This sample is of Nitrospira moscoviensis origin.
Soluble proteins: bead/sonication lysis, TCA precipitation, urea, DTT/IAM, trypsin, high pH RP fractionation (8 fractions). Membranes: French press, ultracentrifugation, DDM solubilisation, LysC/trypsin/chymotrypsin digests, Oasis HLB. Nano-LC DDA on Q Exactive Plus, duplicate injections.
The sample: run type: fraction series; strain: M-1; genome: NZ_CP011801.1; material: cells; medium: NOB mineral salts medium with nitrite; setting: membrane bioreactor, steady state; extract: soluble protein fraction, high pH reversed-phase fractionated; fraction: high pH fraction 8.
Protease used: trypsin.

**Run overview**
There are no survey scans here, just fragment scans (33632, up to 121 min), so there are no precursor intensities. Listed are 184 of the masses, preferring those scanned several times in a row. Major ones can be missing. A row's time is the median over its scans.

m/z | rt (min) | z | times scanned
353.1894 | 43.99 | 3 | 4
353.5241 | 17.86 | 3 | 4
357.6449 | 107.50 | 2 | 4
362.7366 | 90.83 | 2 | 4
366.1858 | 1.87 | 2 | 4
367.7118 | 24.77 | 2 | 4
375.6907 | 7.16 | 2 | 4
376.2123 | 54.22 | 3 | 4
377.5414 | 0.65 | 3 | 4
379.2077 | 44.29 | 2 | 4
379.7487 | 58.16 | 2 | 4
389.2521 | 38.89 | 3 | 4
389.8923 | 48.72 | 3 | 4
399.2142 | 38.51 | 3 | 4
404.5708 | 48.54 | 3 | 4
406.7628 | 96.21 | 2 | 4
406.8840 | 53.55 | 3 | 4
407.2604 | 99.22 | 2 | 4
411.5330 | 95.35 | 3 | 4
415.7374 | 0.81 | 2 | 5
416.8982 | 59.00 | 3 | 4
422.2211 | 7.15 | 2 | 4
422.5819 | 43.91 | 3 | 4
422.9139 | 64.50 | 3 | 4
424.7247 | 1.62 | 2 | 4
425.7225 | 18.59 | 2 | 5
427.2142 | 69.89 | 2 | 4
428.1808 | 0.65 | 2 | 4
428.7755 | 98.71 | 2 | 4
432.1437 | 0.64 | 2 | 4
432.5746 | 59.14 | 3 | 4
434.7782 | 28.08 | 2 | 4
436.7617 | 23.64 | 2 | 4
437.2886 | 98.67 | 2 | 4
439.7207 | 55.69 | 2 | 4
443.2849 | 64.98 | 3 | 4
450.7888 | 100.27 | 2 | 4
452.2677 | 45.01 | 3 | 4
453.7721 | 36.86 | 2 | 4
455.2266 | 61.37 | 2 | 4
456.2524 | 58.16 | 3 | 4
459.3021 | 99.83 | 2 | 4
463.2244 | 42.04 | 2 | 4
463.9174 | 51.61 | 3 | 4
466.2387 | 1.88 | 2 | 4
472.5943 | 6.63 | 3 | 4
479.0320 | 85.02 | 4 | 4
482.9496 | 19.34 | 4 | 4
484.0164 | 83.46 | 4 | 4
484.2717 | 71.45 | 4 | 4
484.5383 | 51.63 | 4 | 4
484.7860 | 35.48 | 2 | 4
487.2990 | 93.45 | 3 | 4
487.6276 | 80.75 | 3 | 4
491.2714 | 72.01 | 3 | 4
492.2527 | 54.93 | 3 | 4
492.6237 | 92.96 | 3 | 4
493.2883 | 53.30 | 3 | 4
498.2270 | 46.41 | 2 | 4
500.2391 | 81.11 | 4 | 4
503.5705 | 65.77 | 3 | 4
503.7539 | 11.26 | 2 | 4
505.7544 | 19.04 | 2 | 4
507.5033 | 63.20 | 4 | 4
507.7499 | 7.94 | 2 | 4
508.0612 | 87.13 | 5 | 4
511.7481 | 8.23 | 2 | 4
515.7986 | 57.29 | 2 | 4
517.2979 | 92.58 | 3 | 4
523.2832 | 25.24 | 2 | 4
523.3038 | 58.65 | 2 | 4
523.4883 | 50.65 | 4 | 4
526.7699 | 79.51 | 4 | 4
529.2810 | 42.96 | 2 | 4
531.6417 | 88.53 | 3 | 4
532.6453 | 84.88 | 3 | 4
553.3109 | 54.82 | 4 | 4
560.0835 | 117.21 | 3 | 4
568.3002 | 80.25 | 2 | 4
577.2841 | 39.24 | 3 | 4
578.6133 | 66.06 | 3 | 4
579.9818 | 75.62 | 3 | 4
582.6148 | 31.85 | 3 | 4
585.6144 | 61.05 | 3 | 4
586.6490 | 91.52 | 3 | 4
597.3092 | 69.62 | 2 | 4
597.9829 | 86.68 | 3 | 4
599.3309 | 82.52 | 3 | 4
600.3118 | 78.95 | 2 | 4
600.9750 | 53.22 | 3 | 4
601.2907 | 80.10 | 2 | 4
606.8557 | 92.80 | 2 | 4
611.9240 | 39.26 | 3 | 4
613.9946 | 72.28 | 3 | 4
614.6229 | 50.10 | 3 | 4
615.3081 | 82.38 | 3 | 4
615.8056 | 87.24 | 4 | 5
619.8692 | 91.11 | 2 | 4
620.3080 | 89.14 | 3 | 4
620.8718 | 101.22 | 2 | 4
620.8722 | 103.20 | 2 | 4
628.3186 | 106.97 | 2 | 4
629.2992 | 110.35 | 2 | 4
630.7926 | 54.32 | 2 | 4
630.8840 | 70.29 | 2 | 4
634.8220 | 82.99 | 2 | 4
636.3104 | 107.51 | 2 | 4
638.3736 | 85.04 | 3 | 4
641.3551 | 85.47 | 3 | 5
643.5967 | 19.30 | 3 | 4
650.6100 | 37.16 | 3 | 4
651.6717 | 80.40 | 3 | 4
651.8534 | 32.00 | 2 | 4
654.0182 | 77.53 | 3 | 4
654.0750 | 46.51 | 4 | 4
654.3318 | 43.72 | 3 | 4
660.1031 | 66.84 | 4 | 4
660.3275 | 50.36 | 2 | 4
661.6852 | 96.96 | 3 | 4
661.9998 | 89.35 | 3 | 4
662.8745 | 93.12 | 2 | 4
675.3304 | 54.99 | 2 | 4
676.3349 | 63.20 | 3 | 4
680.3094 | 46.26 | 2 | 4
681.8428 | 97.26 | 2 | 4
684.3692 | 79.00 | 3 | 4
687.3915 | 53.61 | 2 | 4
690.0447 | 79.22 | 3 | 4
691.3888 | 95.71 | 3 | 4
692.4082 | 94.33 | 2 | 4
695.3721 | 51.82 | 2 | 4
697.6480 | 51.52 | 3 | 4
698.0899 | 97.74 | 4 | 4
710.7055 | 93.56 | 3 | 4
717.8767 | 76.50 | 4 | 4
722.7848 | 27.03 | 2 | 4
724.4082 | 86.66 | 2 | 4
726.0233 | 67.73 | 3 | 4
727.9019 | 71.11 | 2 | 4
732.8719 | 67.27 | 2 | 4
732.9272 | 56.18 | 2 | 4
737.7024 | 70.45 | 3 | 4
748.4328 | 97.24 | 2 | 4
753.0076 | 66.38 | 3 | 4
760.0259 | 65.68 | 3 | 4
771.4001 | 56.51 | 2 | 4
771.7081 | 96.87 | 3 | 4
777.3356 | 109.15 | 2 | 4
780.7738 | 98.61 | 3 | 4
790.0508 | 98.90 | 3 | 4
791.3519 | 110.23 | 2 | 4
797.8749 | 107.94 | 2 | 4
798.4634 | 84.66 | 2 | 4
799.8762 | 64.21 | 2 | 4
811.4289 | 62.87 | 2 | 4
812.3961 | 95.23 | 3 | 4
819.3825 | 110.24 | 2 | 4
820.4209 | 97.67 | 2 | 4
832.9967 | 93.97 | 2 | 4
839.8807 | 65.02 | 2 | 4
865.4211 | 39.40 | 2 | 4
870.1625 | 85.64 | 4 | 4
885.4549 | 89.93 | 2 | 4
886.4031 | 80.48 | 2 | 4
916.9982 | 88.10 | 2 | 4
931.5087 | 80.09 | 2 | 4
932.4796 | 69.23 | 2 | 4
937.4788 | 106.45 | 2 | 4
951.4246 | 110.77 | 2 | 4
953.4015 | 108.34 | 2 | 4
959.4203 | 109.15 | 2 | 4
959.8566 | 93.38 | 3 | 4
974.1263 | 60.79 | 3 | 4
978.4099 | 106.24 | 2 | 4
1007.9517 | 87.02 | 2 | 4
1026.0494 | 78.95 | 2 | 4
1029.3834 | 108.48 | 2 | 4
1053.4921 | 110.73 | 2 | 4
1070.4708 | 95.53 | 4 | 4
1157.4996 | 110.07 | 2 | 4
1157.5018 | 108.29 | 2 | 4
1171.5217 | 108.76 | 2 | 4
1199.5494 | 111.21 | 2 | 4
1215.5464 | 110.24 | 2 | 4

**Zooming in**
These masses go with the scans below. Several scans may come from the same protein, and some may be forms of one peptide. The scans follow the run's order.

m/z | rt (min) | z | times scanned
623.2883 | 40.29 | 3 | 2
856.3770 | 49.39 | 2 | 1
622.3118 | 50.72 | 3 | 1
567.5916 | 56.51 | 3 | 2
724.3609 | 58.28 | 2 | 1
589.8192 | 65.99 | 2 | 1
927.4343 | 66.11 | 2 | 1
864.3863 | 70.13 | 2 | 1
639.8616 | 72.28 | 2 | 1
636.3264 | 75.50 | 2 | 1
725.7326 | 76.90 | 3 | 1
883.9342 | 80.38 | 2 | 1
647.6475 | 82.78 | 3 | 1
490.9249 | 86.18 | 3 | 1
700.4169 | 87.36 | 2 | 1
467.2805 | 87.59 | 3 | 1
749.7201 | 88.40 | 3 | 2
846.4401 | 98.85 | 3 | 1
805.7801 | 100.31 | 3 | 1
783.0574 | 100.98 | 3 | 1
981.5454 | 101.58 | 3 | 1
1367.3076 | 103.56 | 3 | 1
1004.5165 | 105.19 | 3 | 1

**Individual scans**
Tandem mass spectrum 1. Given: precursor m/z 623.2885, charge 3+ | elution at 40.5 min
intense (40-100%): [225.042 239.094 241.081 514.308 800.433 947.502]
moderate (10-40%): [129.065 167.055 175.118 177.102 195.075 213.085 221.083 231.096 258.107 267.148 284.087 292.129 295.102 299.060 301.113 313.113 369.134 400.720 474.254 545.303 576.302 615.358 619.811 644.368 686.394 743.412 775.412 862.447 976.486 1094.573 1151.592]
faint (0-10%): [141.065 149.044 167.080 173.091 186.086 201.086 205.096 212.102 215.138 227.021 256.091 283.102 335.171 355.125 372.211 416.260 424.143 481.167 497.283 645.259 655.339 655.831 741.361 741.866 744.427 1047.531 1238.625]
Peptide call: EEQGDASGFFGGATPNKR
Match probability: 99%
Other possibilities: nothing close
Source protein: Putative Vitamin B12 transporter BtuB (NITMOv2_1830, A0A0K2GBC1)
Fragment ions:
m/z 175.12: y1 +R
m/z 514.31: y4 +PNK
m/z 615.36: y5 +T
m/z 686.39: y6 +A
m/z 743.41: y7 +G
m/z 372.21: y7++
m/z 800.43: y8 +G
m/z 400.72: y8++
m/z 947.50: y9 +F
m/z 474.25: y9++
m/z 1094.57: y10 +F
m/z 1151.59: y11 +G
m/z 576.30: y11++
m/z 1238.63: y12 +S
m/z 619.81: y12++
m/z 655.34: y13++ +A
m/z 741.36: y15++ +GD
m/z 497.28: y4-NH3
m/z 241.08: b2-H2O
m/z 369.13: b3-H2O
m/z 231.10: a2
m/z 129.07: int. GA
m/z 173.09: int. AT
m/z 177.10: int. GF-CO
m/z 186.09: int. QG
m/z 205.10: int. GF
m/z 212.10: int. PN
m/z 258.11: int. EQ
m/z 292.13: int. SGF
m/z 301.11: int. QGD
m/z 741.87: y15++ M+1

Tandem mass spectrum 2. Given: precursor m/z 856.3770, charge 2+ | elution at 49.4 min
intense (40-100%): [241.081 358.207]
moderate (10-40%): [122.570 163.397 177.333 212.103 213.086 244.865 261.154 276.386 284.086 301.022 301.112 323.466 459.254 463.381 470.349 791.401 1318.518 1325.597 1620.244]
Compared with scan 1, the neutral mass is about 156.10 Da lighter. Shifted by that mass: scan 1's y4 to 358.21 (y3 here), y5 to 459.25 (y4 here), y9 to 791.40 (y8 here).
Peptide call: EEQGDASGFFGGATPNK
Match probability: 90%
Other possibilities: nothing close
Source protein: Putative Vitamin B12 transporter BtuB (NITMOv2_1830, A0A0K2GBC1)
Fragment ions:
m/z 261.15: y2 +NK
m/z 358.21: y3 +P
m/z 459.25: y4 +T
m/z 791.40: y8
m/z 1325.60: y14
m/z 241.08: b2-H2O
m/z 212.10: int. PN
m/z 301.11: int. QGD

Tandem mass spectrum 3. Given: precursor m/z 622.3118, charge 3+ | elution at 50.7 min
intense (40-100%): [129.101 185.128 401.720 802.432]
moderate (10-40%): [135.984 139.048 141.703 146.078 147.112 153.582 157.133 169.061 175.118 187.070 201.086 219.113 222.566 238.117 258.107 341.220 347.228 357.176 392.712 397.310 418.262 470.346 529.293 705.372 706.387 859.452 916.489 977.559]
Peptide call: LAEGVFASSSGGPGTEATVK
Match probability: 90%
Other possibilities: nothing close
Source protein: Putative Vitamin B12 transporter BtuB (NITMOv2_1830, A0A0K2GBC1)
Fragment ions:
m/z 147.11: y1 +K
m/z 347.23: y3 +TV
m/z 418.26: y4 +A
m/z 705.37: y7 +GTE
m/z 802.43: y8 +P
m/z 401.72: y8++
m/z 859.45: y9 +G
m/z 916.49: y10 +G
m/z 185.13: b2 +LA
m/z 129.10: y1-H2O
m/z 529.29: y5-H2O
m/z 392.71: y8-H2O++
m/z 157.13: a2
m/z 169.06: int. EG-H2O
m/z 187.07: int. EG
m/z 201.09: int. AE
m/z 219.11: int. FA
m/z 258.11: int. AEG
m/z 357.18: int. AEGV

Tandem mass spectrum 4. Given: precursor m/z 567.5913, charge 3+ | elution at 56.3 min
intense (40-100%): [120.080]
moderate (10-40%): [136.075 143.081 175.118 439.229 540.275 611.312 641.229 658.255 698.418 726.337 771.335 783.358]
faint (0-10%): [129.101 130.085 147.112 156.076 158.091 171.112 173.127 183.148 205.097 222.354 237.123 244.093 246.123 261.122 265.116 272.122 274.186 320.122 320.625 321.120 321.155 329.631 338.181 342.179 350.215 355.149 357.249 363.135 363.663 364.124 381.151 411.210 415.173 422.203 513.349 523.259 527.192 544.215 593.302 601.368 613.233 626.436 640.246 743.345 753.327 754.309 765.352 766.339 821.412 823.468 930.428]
Peptide call: QDHYNIFGDATTYR
Match probability: 99%
Other possibilities: nothing close
Source protein: Putative Vitamin B12 transporter BtuB (NITMOv2_1830, A0A0K2GBC1)
Fragment ions:
m/z 175.12: y1 +R
m/z 338.18: y2 +Y
m/z 439.23: y3 +T
m/z 540.28: y4 +T
m/z 611.31: y5 +A
m/z 726.34: y6 +D
m/z 783.36: y7 +G
m/z 930.43: y8 +F
m/z 244.09: b2 +QD
m/z 381.15: b3 +H
m/z 544.22: b4 +Y
m/z 658.26: b5 +N
m/z 329.63: b5++
m/z 771.34: b6 +I
m/z 158.09: y1-NH3
m/z 321.16: y2-NH3
m/z 422.20: y3-NH3
m/z 593.30: y5-H2O
m/z 765.35: y7-H2O
m/z 766.34: y7-NH3
m/z 363.14: b3-H2O
m/z 364.12: b3-NH3
m/z 527.19: b4-NH3
m/z 640.25: b5-H2O
m/z 641.23: b5-NH3
m/z 320.63: b5-H2O++
m/z 321.12: b5-NH3++
m/z 753.33: b6-H2O
m/z 754.31: b6-NH3
m/z 743.35: a6
m/z 205.10: int. FG
m/z 237.12: int. TY-CO
m/z 265.12: int. TY
m/z 320.12: int. FGD
m/z 415.17: int. HYN
m/z 120.08: immonium F
m/z 136.08: immonium Y

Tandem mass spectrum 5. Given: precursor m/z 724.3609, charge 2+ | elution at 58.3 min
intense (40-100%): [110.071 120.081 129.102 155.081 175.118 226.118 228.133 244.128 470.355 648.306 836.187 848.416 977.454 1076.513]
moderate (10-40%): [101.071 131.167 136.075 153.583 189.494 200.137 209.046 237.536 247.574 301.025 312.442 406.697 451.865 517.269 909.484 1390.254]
Peptide call: GSVQVESLMNVER
Match probability: 99%
Other possibilities: nothing close
Source protein: Anthranilate synthase component 1 (trpE, A0A0K2GCN8)
Fragment ions:
m/z 175.12: y1 +R
m/z 517.27: y4 +NVE
m/z 648.31: y5 +M
m/z 848.42: y7 +SL
m/z 977.45: y8 +E
m/z 1076.51: y9 +V
m/z 244.13: b3 +GSV
m/z 226.12: b3-H2O
m/z 101.07: immonium Q

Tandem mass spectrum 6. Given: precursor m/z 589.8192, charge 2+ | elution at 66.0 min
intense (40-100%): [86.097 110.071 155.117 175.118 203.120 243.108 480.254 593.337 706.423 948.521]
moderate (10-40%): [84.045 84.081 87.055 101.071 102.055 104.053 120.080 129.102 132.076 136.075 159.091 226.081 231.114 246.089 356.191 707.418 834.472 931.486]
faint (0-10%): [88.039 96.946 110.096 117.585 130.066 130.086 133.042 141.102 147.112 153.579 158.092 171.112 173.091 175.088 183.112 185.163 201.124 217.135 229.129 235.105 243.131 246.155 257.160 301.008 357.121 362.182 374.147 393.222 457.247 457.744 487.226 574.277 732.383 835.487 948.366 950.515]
Peptide call: VMNQLLSFAR
Match probability: 99%
Other possibilities: nothing close
Source protein: histidine kinase (NITMOv2_3991, A0A0K2GHE1)
Fragment ions:
m/z 175.12: y1 +R
m/z 246.16: y2 +A
m/z 393.22: y3 +F
m/z 480.25: y4 +S
m/z 593.34: y5 +L
m/z 706.42: y6 +L
m/z 834.47: y7 +Q
m/z 948.52: y8 +N
m/z 231.11: b2 +VM
m/z 158.09: y1-NH3
m/z 229.13: y2-NH3
m/z 931.49: y8-NH3
m/z 203.12: a2
m/z 183.11: int. LS-H2O
m/z 201.12: int. LS
m/z 235.11: int. SF
m/z 243.11: int. NQ
m/z 246.09: int. MN
m/z 356.19: int. NQL
m/z 374.15: int. MNQ
m/z 84.05: immonium Q-NH3
m/z 86.10: immonium L/I
m/z 87.06: immonium N
m/z 101.07: immonium Q
m/z 104.05: immonium M
m/z 120.08: immonium F

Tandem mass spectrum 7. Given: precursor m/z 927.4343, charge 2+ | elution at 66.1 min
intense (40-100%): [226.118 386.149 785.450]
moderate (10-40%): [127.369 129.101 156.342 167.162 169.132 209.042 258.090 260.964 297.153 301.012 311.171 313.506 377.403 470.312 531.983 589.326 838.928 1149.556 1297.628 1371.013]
Peptide call: C(cam)PQATFGFC(cam)PVNVASAK
Match probability: 90%
Other possibilities: nothing close
Source protein: Putative Vitamin B12 transporter BtuB (NITMOv2_1830, A0A0K2GBC1)
Fragment ions:
m/z 589.33: y6
m/z 785.45: y8 +PV
m/z 1149.56: y11 +GFC(cam)
m/z 258.09: b2 +C(cam)P
m/z 386.15: b3 +Q
m/z 129.10: y1-H2O
m/z 297.15: int. PQA
m/z 311.17: int. PVN

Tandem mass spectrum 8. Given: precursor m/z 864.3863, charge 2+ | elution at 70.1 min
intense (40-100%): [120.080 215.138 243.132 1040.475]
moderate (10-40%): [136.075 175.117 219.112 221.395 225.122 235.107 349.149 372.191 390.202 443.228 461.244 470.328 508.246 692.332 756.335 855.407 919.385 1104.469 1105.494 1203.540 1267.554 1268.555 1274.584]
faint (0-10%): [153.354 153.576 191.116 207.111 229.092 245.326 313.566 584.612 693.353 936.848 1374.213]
Peptide call: ELFAYGQYTM(ox)TMTR
Match probability: 95%
Other possibilities: ELFAYGQYTMTM(ox)TR (5%)
Source protein: Putative Vitamin B12 transporter BtuB (NITMOv2_1830, A0A0K2GBC1)
Fragment ions for the first candidate:
m/z 175.12: y1 +R
m/z 508.25: y4 +TMT
m/z 756.34: y6 +TM(ox)
m/z 919.39: y7 +Y
m/z 1104.47: y9 +GQ
m/z 1267.55: y10 +Y
m/z 243.13: b2 +EL
m/z 390.20: b3 +F
m/z 461.24: b4 +A
m/z 692.33: y6-CH4SO
m/z 1040.48: y9-CH4SO
m/z 1203.54: y10-CH4SO
m/z 225.12: b2-H2O
m/z 372.19: b3-H2O
m/z 443.23: b4-H2O
m/z 215.14: a2
m/z 191.12: int. FA-CO
m/z 207.11: int. AY-CO
m/z 219.11: int. FA
m/z 235.11: int. AY
m/z 349.15: int. YGQ
m/z 120.08: immonium F
m/z 136.08: immonium Y
m/z 1268.56: y10 M+1

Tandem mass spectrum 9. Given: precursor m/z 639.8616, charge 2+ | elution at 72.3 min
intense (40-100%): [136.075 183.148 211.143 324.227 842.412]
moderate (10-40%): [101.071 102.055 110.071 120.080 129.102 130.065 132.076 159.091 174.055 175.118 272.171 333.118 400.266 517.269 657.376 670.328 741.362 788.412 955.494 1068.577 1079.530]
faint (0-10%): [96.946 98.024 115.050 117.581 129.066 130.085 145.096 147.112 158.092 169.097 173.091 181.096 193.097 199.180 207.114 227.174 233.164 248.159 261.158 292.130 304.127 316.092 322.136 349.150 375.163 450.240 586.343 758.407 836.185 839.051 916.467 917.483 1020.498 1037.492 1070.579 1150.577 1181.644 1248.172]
Peptide call: PLLLTAGYQFR
Match probability: 99%
Other possibilities: nothing close
Source protein: Putative Vitamin B12 transporter BtuB (NITMOv2_1830, A0A0K2GBC1)
Fragment ions:
m/z 175.12: y1 +R
m/z 450.24: y3 +QF
m/z 670.33: y5 +GY
m/z 741.36: y6 +A
m/z 842.41: y7 +T
m/z 955.49: y8 +L
m/z 1068.58: y9 +L
m/z 211.14: b2 +PL
m/z 324.23: b3 +L
m/z 158.09: y1-NH3
m/z 183.15: a2
m/z 129.07: int. AG
m/z 145.10: int. TA-CO
m/z 173.09: int. TA
m/z 199.18: int. LL-CO
m/z 227.17: int. LL
m/z 292.13: int. YQ
m/z 349.15: int. GYQ
m/z 101.07: immonium Q
m/z 120.08: immonium F
m/z 136.08: immonium Y

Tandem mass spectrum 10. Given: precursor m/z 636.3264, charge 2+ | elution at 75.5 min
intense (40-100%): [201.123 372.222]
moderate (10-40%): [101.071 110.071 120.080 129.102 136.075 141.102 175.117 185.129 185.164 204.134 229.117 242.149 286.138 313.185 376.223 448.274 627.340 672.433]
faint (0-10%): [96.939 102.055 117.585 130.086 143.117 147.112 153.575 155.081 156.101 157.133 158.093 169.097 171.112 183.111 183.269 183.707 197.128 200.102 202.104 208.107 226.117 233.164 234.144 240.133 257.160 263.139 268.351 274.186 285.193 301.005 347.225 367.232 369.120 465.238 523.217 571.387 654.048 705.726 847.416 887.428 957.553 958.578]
Peptide call: DIGVEFYTLSK
Match probability: 99%
Other possibilities: nothing close
Source protein: Putative aminotransferase, PLP-dependent (yfdZ, A0A0K2GIQ6)
Fragment ions:
m/z 147.11: y1 +K
m/z 234.14: y2 +S
m/z 347.23: y3 +L
m/z 448.27: y4 +T
m/z 229.12: b2 +DI
m/z 286.14: b3 +G
m/z 129.10: y1-H2O
m/z 130.09: y1-NH3
m/z 201.12: a2
m/z 102.06: immonium E
m/z 120.08: immonium F
m/z 136.08: immonium Y

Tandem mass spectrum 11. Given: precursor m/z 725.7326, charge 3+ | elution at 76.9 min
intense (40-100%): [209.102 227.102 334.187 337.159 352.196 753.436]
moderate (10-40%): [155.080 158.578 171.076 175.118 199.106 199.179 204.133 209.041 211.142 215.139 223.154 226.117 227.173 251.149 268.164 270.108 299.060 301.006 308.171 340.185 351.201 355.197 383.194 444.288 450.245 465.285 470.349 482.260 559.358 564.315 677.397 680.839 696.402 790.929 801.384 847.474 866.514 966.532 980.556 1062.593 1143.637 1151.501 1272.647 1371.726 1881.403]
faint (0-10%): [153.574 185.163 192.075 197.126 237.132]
Peptide call: LTHIPEIVEYNIGHSIIAR
Match probability: 99%
Other possibilities: nothing close
Source protein: Pyridoxine 5'-phosphate synthase (pdxJ, A0A0K2GIY9)
Fragment ions:
m/z 175.12: y1 +R
m/z 559.36: y5
m/z 696.40: y6 +H
m/z 753.44: y7 +G
m/z 866.51: y8 +I
m/z 980.56: y9 +N
m/z 1143.64: y10 +Y
m/z 1272.65: y11 +E
m/z 1371.73: y12 +V
m/z 215.14: b2 +LT
m/z 352.20: b3 +H
m/z 465.29: b4 +I
m/z 197.13: b2-H2O
m/z 334.19: b3-H2O
m/z 308.17: int. IGH
m/z 340.19: int. IPE
Likely also present: AHQIPGVQTC(cam)ATHQAFLATSTIVNFGK (4+), giving y2 204.13, b2 209.10, b3 337.16, y3 351.20, b4 450.25, y5 564.32, y6 677.40

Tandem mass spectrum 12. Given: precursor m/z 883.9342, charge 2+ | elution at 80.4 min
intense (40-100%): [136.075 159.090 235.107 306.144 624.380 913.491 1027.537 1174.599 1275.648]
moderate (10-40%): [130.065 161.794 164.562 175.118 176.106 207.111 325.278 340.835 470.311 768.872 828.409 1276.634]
Peptide call: YAAWTFNGTMPGPVVR
Match probability: 99%
Other possibilities: nothing close
Source protein: Copper-containing nitrite reductase (NITMOv2_3200, A0A0K2GFH4)
Fragment ions:
m/z 175.12: y1 +R
m/z 470.31: y4 +PVV
m/z 624.38: y6 +PG
m/z 913.49: y9 +GTM
m/z 1027.54: y10 +N
m/z 1174.60: y11 +F
m/z 1275.65: y12 +T
m/z 235.11: b2 +YA
m/z 306.14: b3 +A
m/z 207.11: a2
m/z 136.08: immonium Y
m/z 159.09: immonium W

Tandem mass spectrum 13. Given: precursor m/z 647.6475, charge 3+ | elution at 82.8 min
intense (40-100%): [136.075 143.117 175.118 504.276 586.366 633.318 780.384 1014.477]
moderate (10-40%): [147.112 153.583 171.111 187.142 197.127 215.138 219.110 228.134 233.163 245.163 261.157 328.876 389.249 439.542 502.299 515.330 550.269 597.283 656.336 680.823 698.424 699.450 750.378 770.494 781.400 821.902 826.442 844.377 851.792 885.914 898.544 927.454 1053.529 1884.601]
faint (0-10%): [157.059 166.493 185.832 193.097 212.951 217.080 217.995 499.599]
Peptide call: GIELRQDSDFFEDLTR
Match probability: 90%
Other possibilities: nothing close
Source protein: Putative aminotransferase, PLP-dependent (yfdZ, A0A0K2GIQ6)
Fragment ions:
m/z 175.12: y1 +R
m/z 389.25: y3 +LT
m/z 504.28: y4 +D
m/z 633.32: y5 +E
m/z 780.38: y6 +F
m/z 927.45: y7 +F
m/z 885.91: y14++
m/z 171.11: b2 +GI
m/z 1014.48: b9
m/z 143.12: a2
m/z 187.14: int. LT-CO
m/z 197.13: int. LT-H2O
m/z 215.14: int. LT
Likely also present: SSEVRPGETVGAALAALGVR (3+), giving y5 515.33, y6 586.37, b6 656.34, y7 699.45, y10 898.54

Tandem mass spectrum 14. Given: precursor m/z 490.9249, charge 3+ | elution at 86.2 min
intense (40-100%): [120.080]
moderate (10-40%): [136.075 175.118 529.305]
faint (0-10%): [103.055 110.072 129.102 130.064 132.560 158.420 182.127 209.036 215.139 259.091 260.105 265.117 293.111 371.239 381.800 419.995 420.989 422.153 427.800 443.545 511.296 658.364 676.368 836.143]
Peptide call: YEEILFFGTPVR
Match probability: 99%
Other possibilities: nothing close
Source protein: Putative Vitamin B12 transporter BtuB (NITMOv2_1830, A0A0K2GBC1)
Fragment ions:
m/z 175.12: y1 +R
m/z 371.24: y3 +PV
m/z 529.31: y5 +GT
m/z 676.37: y6 +F
m/z 293.11: b2 +YE
m/z 422.15: b3 +E
m/z 511.30: y5-H2O
m/z 658.36: y6-H2O
m/z 265.12: a2
m/z 259.09: int. EE
m/z 120.08: immonium F
m/z 136.08: immonium Y

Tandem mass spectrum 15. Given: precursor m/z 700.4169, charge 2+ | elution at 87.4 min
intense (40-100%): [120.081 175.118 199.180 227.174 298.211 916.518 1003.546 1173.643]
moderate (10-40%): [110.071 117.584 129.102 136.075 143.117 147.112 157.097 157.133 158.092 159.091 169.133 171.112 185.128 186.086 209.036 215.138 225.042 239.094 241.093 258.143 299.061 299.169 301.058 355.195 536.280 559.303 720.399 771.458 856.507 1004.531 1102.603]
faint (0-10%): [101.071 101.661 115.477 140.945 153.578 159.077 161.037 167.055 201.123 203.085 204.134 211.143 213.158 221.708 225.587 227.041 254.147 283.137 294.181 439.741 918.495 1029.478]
Peptide call: LIAVSPVAIFVDR
Match probability: 99%
Other possibilities: nothing close
Source protein: histidine kinase (NITMOv2_3991, A0A0K2GHE1)
Fragment ions:
m/z 175.12: y1 +R
m/z 536.28: y4 +FVD
m/z 720.40: y6 +AI
m/z 916.52: y8 +PV
m/z 1003.55: y9 +S
m/z 227.17: b2 +LI
m/z 298.21: b3 +A
m/z 158.09: y1-NH3
m/z 199.18: a2
m/z 143.12: int. AV-CO
m/z 157.13: int. IA-CO
m/z 171.11: int. AV
m/z 185.13: int. IA
m/z 258.14: int. AVS
m/z 355.20: int. AVSP
m/z 120.08: immonium F

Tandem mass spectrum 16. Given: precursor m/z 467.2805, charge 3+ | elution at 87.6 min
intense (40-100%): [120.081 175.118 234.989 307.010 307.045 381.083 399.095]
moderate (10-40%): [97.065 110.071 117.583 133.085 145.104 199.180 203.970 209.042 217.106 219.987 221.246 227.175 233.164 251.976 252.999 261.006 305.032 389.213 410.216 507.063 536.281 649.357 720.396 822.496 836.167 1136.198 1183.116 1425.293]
Same neutral mass as scan 15, at another charge and at about the same time. The peaks in common include that scan's b2, y1, y4 and y6.
Peptide call: LIAVSPVAIFVDR
Match probability: 99%
Other possibilities: nothing close
Source protein: histidine kinase (NITMOv2_3991, A0A0K2GHE1)
Fragment ions:
m/z 175.12: y1 +R
m/z 389.21: y3 +VD
m/z 536.28: y4 +F
m/z 649.36: y5 +I
m/z 720.40: y6 +A
m/z 227.18: b2 +LI
m/z 199.18: a2
m/z 120.08: immonium F

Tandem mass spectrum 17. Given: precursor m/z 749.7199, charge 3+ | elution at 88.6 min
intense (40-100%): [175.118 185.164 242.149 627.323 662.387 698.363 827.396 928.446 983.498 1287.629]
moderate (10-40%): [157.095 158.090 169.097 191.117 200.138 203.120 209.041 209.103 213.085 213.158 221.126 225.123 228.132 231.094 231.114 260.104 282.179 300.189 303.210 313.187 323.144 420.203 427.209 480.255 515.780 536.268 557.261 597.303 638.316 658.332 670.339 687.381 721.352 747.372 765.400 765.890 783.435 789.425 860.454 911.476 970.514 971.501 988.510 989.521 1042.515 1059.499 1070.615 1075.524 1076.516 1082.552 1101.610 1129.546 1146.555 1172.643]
Peptide call: LQAPPHATATIAFTEAFSAFR
Match probability: 99%
Other possibilities: nothing close
Source protein: PIN domain-containing protein (NITMOv2_3283, A0A0K2GFE7)
Fragment ions:
m/z 175.12: y1 +R
m/z 480.26: y4 +SAF
m/z 627.32: y5 +F
m/z 698.36: y6 +A
m/z 827.40: y7 +E
m/z 928.45: y8 +T
m/z 1075.52: y9 +F
m/z 1146.56: y10 +A
m/z 242.15: b2 +LQ
m/z 313.19: b3 +A
m/z 988.51: b10
m/z 1101.61: b11 +I
m/z 1172.64: b12 +A
m/z 158.09: y1-NH3
m/z 1129.55: y10-NH3
m/z 225.12: b2-NH3
m/z 970.51: b10-H2O
m/z 971.50: b10-NH3
m/z 989.52: b10 M+1

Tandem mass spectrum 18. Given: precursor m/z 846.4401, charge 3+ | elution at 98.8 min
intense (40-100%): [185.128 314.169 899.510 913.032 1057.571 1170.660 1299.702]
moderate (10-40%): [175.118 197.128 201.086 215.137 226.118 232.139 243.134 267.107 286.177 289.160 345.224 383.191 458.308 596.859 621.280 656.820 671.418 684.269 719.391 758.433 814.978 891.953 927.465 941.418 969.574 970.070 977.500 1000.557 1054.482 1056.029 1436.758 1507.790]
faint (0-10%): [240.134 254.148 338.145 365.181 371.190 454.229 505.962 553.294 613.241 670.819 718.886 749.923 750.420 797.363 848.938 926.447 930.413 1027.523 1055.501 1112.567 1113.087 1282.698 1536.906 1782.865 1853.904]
Peptide call: IAELGTVASGMAHEIGTPMNVILGR
Match probability: 99%
Other possibilities: nothing close
Source protein: histidine kinase (NITMOv2_3991, A0A0K2GHE1)
Fragment ions:
m/z 175.12: y1 +R
m/z 232.14: y2 +G
m/z 345.22: y3 +L
m/z 458.31: y4 +I
m/z 671.42: y6 +NV
m/z 899.51: y8 +PM
m/z 1000.56: y9 +T
m/z 1057.57: y10 +G
m/z 1170.66: y11 +I
m/z 1299.70: y12 +E
m/z 1436.76: y13 +H
m/z 718.89: y13++
m/z 1507.79: y14 +A
m/z 891.95: y17++ +SGM
m/z 1853.90: y18 +A
m/z 927.47: y18++
m/z 1027.52: y20++ +TV
m/z 1056.03: y21++ +G
m/z 1112.57: y22++ +L
m/z 185.13: b2 +IA
m/z 314.17: b3 +E
m/z 286.18: a3
m/z 201.09: int. AE
m/z 215.14: int. EL-CO
m/z 243.13: int. EL
m/z 267.11: int. HE
m/z 338.15: int. AHE
m/z 371.19: int. AELG
m/z 719.39: y13++ M+1

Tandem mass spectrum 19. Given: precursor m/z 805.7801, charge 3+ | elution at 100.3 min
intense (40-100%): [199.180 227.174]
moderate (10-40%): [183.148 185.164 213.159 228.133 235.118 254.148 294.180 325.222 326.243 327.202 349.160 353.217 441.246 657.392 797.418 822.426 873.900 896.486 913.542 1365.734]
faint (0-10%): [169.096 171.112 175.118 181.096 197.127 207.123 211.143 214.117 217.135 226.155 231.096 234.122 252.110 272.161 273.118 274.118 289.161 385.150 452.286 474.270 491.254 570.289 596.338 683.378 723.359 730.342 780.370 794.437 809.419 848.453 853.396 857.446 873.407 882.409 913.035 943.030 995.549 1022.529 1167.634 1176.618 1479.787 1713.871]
Peptide call: ILVINFPHNPTTAVVNLEFFK via the M+2 peak
Match probability: 98%
Other possibilities: nothing close
Source protein: Putative aminotransferase, PLP-dependent (yfdZ, A0A0K2GIQ6)
Fragment ions:
m/z 294.18: y2 +FK
m/z 441.25: y3 +F
m/z 570.29: y4 +E
m/z 683.38: y5 +L
m/z 797.42: y6 +N
m/z 896.49: y7 +V
m/z 995.55: y8 +V
m/z 1167.63: y10 +TA
m/z 1365.73: y12 +PT
m/z 1479.79: y13 +N
m/z 1713.87: y15 +PH
m/z 857.45: y15++
m/z 227.17: b2 +IL
m/z 326.24: b3 +V
m/z 848.45: y15-H2O++
m/z 199.18: a2
m/z 171.11: int. AV
m/z 185.16: int. LV-CO
m/z 207.12: int. PH-CO
m/z 213.16: int. LV
m/z 214.12: int. VN
m/z 228.13: int. IN
m/z 235.12: int. PH
m/z 252.11: int. HN
m/z 254.15: int. TAV-H2O
m/z 272.16: int. TAV
m/z 327.20: int. VIN
m/z 349.16: int. PHN
m/z 474.27: int. VINF

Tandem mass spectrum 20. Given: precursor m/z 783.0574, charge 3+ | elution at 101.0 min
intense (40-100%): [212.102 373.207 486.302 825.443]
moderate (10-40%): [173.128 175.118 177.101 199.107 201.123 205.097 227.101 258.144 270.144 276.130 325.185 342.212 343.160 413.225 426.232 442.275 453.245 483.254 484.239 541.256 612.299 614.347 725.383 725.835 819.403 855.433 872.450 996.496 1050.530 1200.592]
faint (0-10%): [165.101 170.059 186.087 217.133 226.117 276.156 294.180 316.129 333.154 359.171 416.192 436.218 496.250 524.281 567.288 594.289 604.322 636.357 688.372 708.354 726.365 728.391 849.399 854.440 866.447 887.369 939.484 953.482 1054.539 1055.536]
Peptide call: APTLNDLFFQGFGNPNLQPEK
Match probability: 99%
Other possibilities: nothing close
Source protein: Putative Vitamin B12 transporter BtuB (NITMOv2_1830, A0A0K2GBC1)
Fragment ions:
m/z 276.16: y2 +EK
m/z 373.21: y3 +P
m/z 614.35: y5 +LQ
m/z 728.39: y6 +N
m/z 825.44: y7 +P
m/z 413.23: y7++
m/z 939.48: y8 +N
m/z 996.50: y9 +G
m/z 1200.59: y11 +GF
m/z 270.14: b3 +APT
m/z 612.30: b6 +LND
m/z 725.38: b7 +L
m/z 872.45: b8 +F
m/z 258.14: y2-H2O
m/z 483.25: y4-H2O
m/z 484.24: y4-NH3
m/z 594.29: b6-H2O
m/z 708.35: b7-NH3
m/z 854.44: b8-H2O
m/z 855.43: b8-NH3
m/z 325.19: int. PNL
m/z 333.15: int. FQG
m/z 343.16: int. LND
m/z 416.19: int. FGNP
m/z 426.23: int. PTLN
m/z 453.25: int. PNLQ
m/z 541.26: int. PTLND

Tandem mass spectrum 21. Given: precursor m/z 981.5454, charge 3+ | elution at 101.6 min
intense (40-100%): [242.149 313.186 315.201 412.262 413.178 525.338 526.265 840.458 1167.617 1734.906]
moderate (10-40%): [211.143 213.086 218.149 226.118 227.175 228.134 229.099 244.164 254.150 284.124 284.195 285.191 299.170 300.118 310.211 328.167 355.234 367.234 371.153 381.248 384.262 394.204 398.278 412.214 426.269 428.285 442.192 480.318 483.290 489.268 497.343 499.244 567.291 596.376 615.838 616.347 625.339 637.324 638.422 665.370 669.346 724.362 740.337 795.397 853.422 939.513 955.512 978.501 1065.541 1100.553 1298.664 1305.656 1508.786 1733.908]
Peptide call: GAIAVLLASPDAKPQPLMPMVPWELPAK via the M+2 peak
Match probability: 90%
Other possibilities: nothing close
Source protein: Copper-containing nitrite reductase (NITMOv2_3200, A0A0K2GFH4)
Fragment ions:
m/z 218.15: y2 +AK
m/z 315.20: y3 +P
m/z 428.29: y4 +L
m/z 840.46: y7 +PWE
m/z 1167.62: y10 +PMV
m/z 1298.66: y11 +M
m/z 1508.79: y13 +PL
m/z 1733.91: y15 +PQ
m/z 242.15: b3 +GAI
m/z 313.19: b4 +A
m/z 525.34: b6 +VL
m/z 638.42: b7 +L
m/z 285.19: a4
m/z 497.34: a6
m/z 211.14: int. PL
m/z 213.09: int. PD
m/z 226.12: int. PQ
m/z 227.18: int. LL
m/z 229.10: int. MP
m/z 284.12: int. PDA
m/z 284.20: int. IAV
m/z 300.12: int. SPD
m/z 328.17: int. PMV
m/z 355.23: int. AIAV
m/z 371.15: int. ASPD
m/z 412.21: int. PDAK
m/z 413.18: int. PWE
m/z 526.27: int. PWEL
m/z 567.29: int. PQPLM
m/z 637.32: int. PDAKPQ
m/z 669.35: int. PLMPMV
m/z 740.34: int. PMVPWE
m/z 1734.91: y15 M+1

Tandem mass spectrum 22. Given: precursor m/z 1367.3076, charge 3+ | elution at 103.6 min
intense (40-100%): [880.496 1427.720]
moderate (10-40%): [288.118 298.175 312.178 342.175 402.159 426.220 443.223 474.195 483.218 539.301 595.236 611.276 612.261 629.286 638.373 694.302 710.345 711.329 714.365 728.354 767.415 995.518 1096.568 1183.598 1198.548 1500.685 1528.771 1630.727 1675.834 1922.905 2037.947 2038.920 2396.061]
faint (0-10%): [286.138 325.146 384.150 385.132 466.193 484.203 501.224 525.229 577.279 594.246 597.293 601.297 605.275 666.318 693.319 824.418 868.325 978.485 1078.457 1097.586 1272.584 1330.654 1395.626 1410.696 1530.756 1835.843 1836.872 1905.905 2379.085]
Peptide call: NLNTGEVITASPLSC(cam)FPNFDSC(cam)FTPFSTDLEVLNHR
Match probability: 99%
Other possibilities: nothing close
Source protein: Putative Vitamin B12 transporter BtuB (NITMOv2_1830, A0A0K2GBC1)
Fragment ions:
m/z 312.18: y2 +HR
m/z 426.22: y3 +N
m/z 539.30: y4 +L
m/z 638.37: y5 +V
m/z 767.42: y6 +E
m/z 880.50: y7 +L
m/z 995.52: y8 +D
m/z 1096.57: y9 +T
m/z 1183.60: y10 +S
m/z 1330.65: y11 +F
m/z 1427.72: y12 +P
m/z 714.37: y12++
m/z 1528.77: y13 +T
m/z 1675.83: y14 +F
m/z 1835.84: y15 +C(cam)
m/z 1922.91: y16 +S
m/z 2037.95: y17 +D
m/z 2396.06: y20 +PNF
m/z 1198.55: y20++
m/z 1395.63: y23++ +SC(cam)F
m/z 1500.69: y25++ +PL
m/z 342.18: b3 +NLN
m/z 443.22: b4 +T
m/z 629.29: b6 +GE
m/z 728.35: b7 +V
m/z 978.49: y8-NH3
m/z 1410.70: y12-NH3
m/z 2379.09: y20-NH3
m/z 325.15: b3-NH3
m/z 483.22: b5-NH3
m/z 611.28: b6-H2O
m/z 612.26: b6-NH3
m/z 710.35: b7-H2O
m/z 711.33: b7-NH3
m/z 824.42: b8-NH3
m/z 286.14: int. GEV
m/z 288.12: int. TGE
m/z 298.18: int. SPL
m/z 402.16: int. NTGE
m/z 474.20: int. PNFD
m/z 605.28: int. PLSC(cam)F

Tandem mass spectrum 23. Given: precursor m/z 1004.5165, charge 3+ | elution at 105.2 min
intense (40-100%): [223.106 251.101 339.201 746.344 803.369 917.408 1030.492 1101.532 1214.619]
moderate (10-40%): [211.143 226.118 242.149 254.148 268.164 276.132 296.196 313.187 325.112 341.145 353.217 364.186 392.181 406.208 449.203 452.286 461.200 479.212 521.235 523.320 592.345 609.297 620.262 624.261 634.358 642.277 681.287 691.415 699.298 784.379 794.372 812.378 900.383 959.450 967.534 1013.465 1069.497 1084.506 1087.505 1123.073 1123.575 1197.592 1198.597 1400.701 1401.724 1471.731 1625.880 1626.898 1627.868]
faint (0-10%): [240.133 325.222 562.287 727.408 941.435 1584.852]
Peptide call: SYLDYGIFQPIQIASVIALNGPQDC(cam)VK via the M+2 peak
Match probability: 99%
Other possibilities: nothing close
Source protein: Putative aminotransferase, PLP-dependent (yfdZ, A0A0K2GIQ6)
Fragment ions:
m/z 406.21: y3 +C(cam)VK
m/z 521.24: y4 +D
m/z 746.34: y6 +PQ
m/z 803.37: y7 +G
m/z 917.41: y8 +N
m/z 1030.49: y9 +L
m/z 1101.53: y10 +A
m/z 1214.62: y11 +I
m/z 1400.70: y13 +SV
m/z 1471.73: y14 +A
m/z 1584.85: y15 +I
m/z 251.10: b2 +SY
m/z 364.19: b3 +L
m/z 479.21: b4 +D
m/z 642.28: b5 +Y
m/z 699.30: b6 +G
m/z 812.38: b7 +I
m/z 959.45: b8 +F
m/z 1087.51: b9 +Q
m/z 900.38: y8-NH3
m/z 1013.47: y9-NH3
m/z 1084.51: y10-NH3
m/z 1197.59: y11-NH3
m/z 461.20: b4-H2O
m/z 624.26: b5-H2O
m/z 681.29: b6-H2O
m/z 794.37: b7-H2O
m/z 941.44: b8-H2O
m/z 1069.50: b9-H2O
m/z 223.11: a2
m/z 784.38: a7
m/z 211.14: int. PI
m/z 226.12: int. QP
m/z 242.15: int. IQ
m/z 276.13: int. FQ
m/z 313.19: int. QIA
m/z 339.20: int. QPI
m/z 341.15: int. PQD
m/z 392.18: int. YLD
m/z 449.20: int. LDYG
m/z 452.29: int. PIQI
m/z 523.32: int. PIQIA
m/z 1198.60: y11-NH3 M+1

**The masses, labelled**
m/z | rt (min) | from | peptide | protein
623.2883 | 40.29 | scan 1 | EEQGDASGFFGGATPNKR | Putative Vitamin B12 transporter BtuB (A0A0K2GBC1)
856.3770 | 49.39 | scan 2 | EEQGDASGFFGGATPNK | Putative Vitamin B12 transporter BtuB (A0A0K2GBC1)
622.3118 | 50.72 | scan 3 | LAEGVFASSSGGPGTEATVK | Putative Vitamin B12 transporter BtuB (A0A0K2GBC1)
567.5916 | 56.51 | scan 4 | QDHYNIFGDATTYR | Putative Vitamin B12 transporter BtuB (A0A0K2GBC1)
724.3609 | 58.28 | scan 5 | GSVQVESLMNVER | trpE
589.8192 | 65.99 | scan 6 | VMNQLLSFAR | histidine kinase (A0A0K2GHE1)
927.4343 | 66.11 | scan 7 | C(cam)PQATFGFC(cam)PVNVASAK | Putative Vitamin B12 transporter BtuB (A0A0K2GBC1)
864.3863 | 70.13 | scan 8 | ELFAYGQYTM(ox)TMTR (site uncertain) | Putative Vitamin B12 transporter BtuB (A0A0K2GBC1)
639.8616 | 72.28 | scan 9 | PLLLTAGYQFR | Putative Vitamin B12 transporter BtuB (A0A0K2GBC1)
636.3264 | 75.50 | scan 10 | DIGVEFYTLSK | yfdZ
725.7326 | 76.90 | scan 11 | LTHIPEIVEYNIGHSIIAR | pdxJ
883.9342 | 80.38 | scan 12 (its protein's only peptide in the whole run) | YAAWTFNGTMPGPVVR | Copper-containing nitrite reductase (A0A0K2GFH4) (rests on one peptide)
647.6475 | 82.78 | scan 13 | GIELRQDSDFFEDLTR | yfdZ
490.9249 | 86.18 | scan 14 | YEEILFFGTPVR | Putative Vitamin B12 transporter BtuB (A0A0K2GBC1)
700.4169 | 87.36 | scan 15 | LIAVSPVAIFVDR | histidine kinase (A0A0K2GHE1)
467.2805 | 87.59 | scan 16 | LIAVSPVAIFVDR | histidine kinase (A0A0K2GHE1)
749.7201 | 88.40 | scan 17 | LQAPPHATATIAFTEAFSAFR | PIN domain-containing protein (A0A0K2GFE7)
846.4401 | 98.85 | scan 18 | IAELGTVASGMAHEIGTPMNVILGR | histidine kinase (A0A0K2GHE1)
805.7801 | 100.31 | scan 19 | ILVINFPHNPTTAVVNLEFFK via the M+2 peak | yfdZ
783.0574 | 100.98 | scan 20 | APTLNDLFFQGFGNPNLQPEK | Putative Vitamin B12 transporter BtuB (A0A0K2GBC1)
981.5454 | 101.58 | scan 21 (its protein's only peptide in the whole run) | GAIAVLLASPDAKPQPLMPMVPWELPAK via the M+2 peak | Copper-containing nitrite reductase (A0A0K2GFH4) (rests on one peptide)
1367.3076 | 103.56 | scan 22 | NLNTGEVITASPLSC(cam)FPNFDSC(cam)FTPFSTDLEVLNHR | Putative Vitamin B12 transporter BtuB (A0A0K2GBC1)
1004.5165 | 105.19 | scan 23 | SYLDYGIFQPIQIASVIALNGPQDC(cam)VK via the M+2 peak | yfdZ

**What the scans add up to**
- Scans 1, 2, 3, 4, 7, 8, 9, 14, 20 and 22: 10 peptides of Putative Vitamin B12 transporter BtuB (NITMOv2_1830, A0A0K2GBC1). These scans cover residues 84-103, 320-355, 367-395, 421-434, 458-478, 520-536, 551-564 and 653-664 of its 674 residues.
- Scans 6, 15, 16 and 18: 3 peptides of histidine kinase (NITMOv2_3991, A0A0K2GHE1). These scans cover residues 292-304, 413-437 and 467-476 of its 637 residues.
- Scans 10, 13, 19 and 23: 4 peptides of Putative aminotransferase, PLP-dependent (yfdZ, A0A0K2GIQ6). These scans cover residues 145-160, 171-191, 231-241 and 268-294 of its 398 residues.
- Scans 12 and 21: 2 peptides of Copper-containing nitrite reductase (NITMOv2_3200, A0A0K2GFH4). These scans cover residues 53-68 and 289-316 of its 316 residues.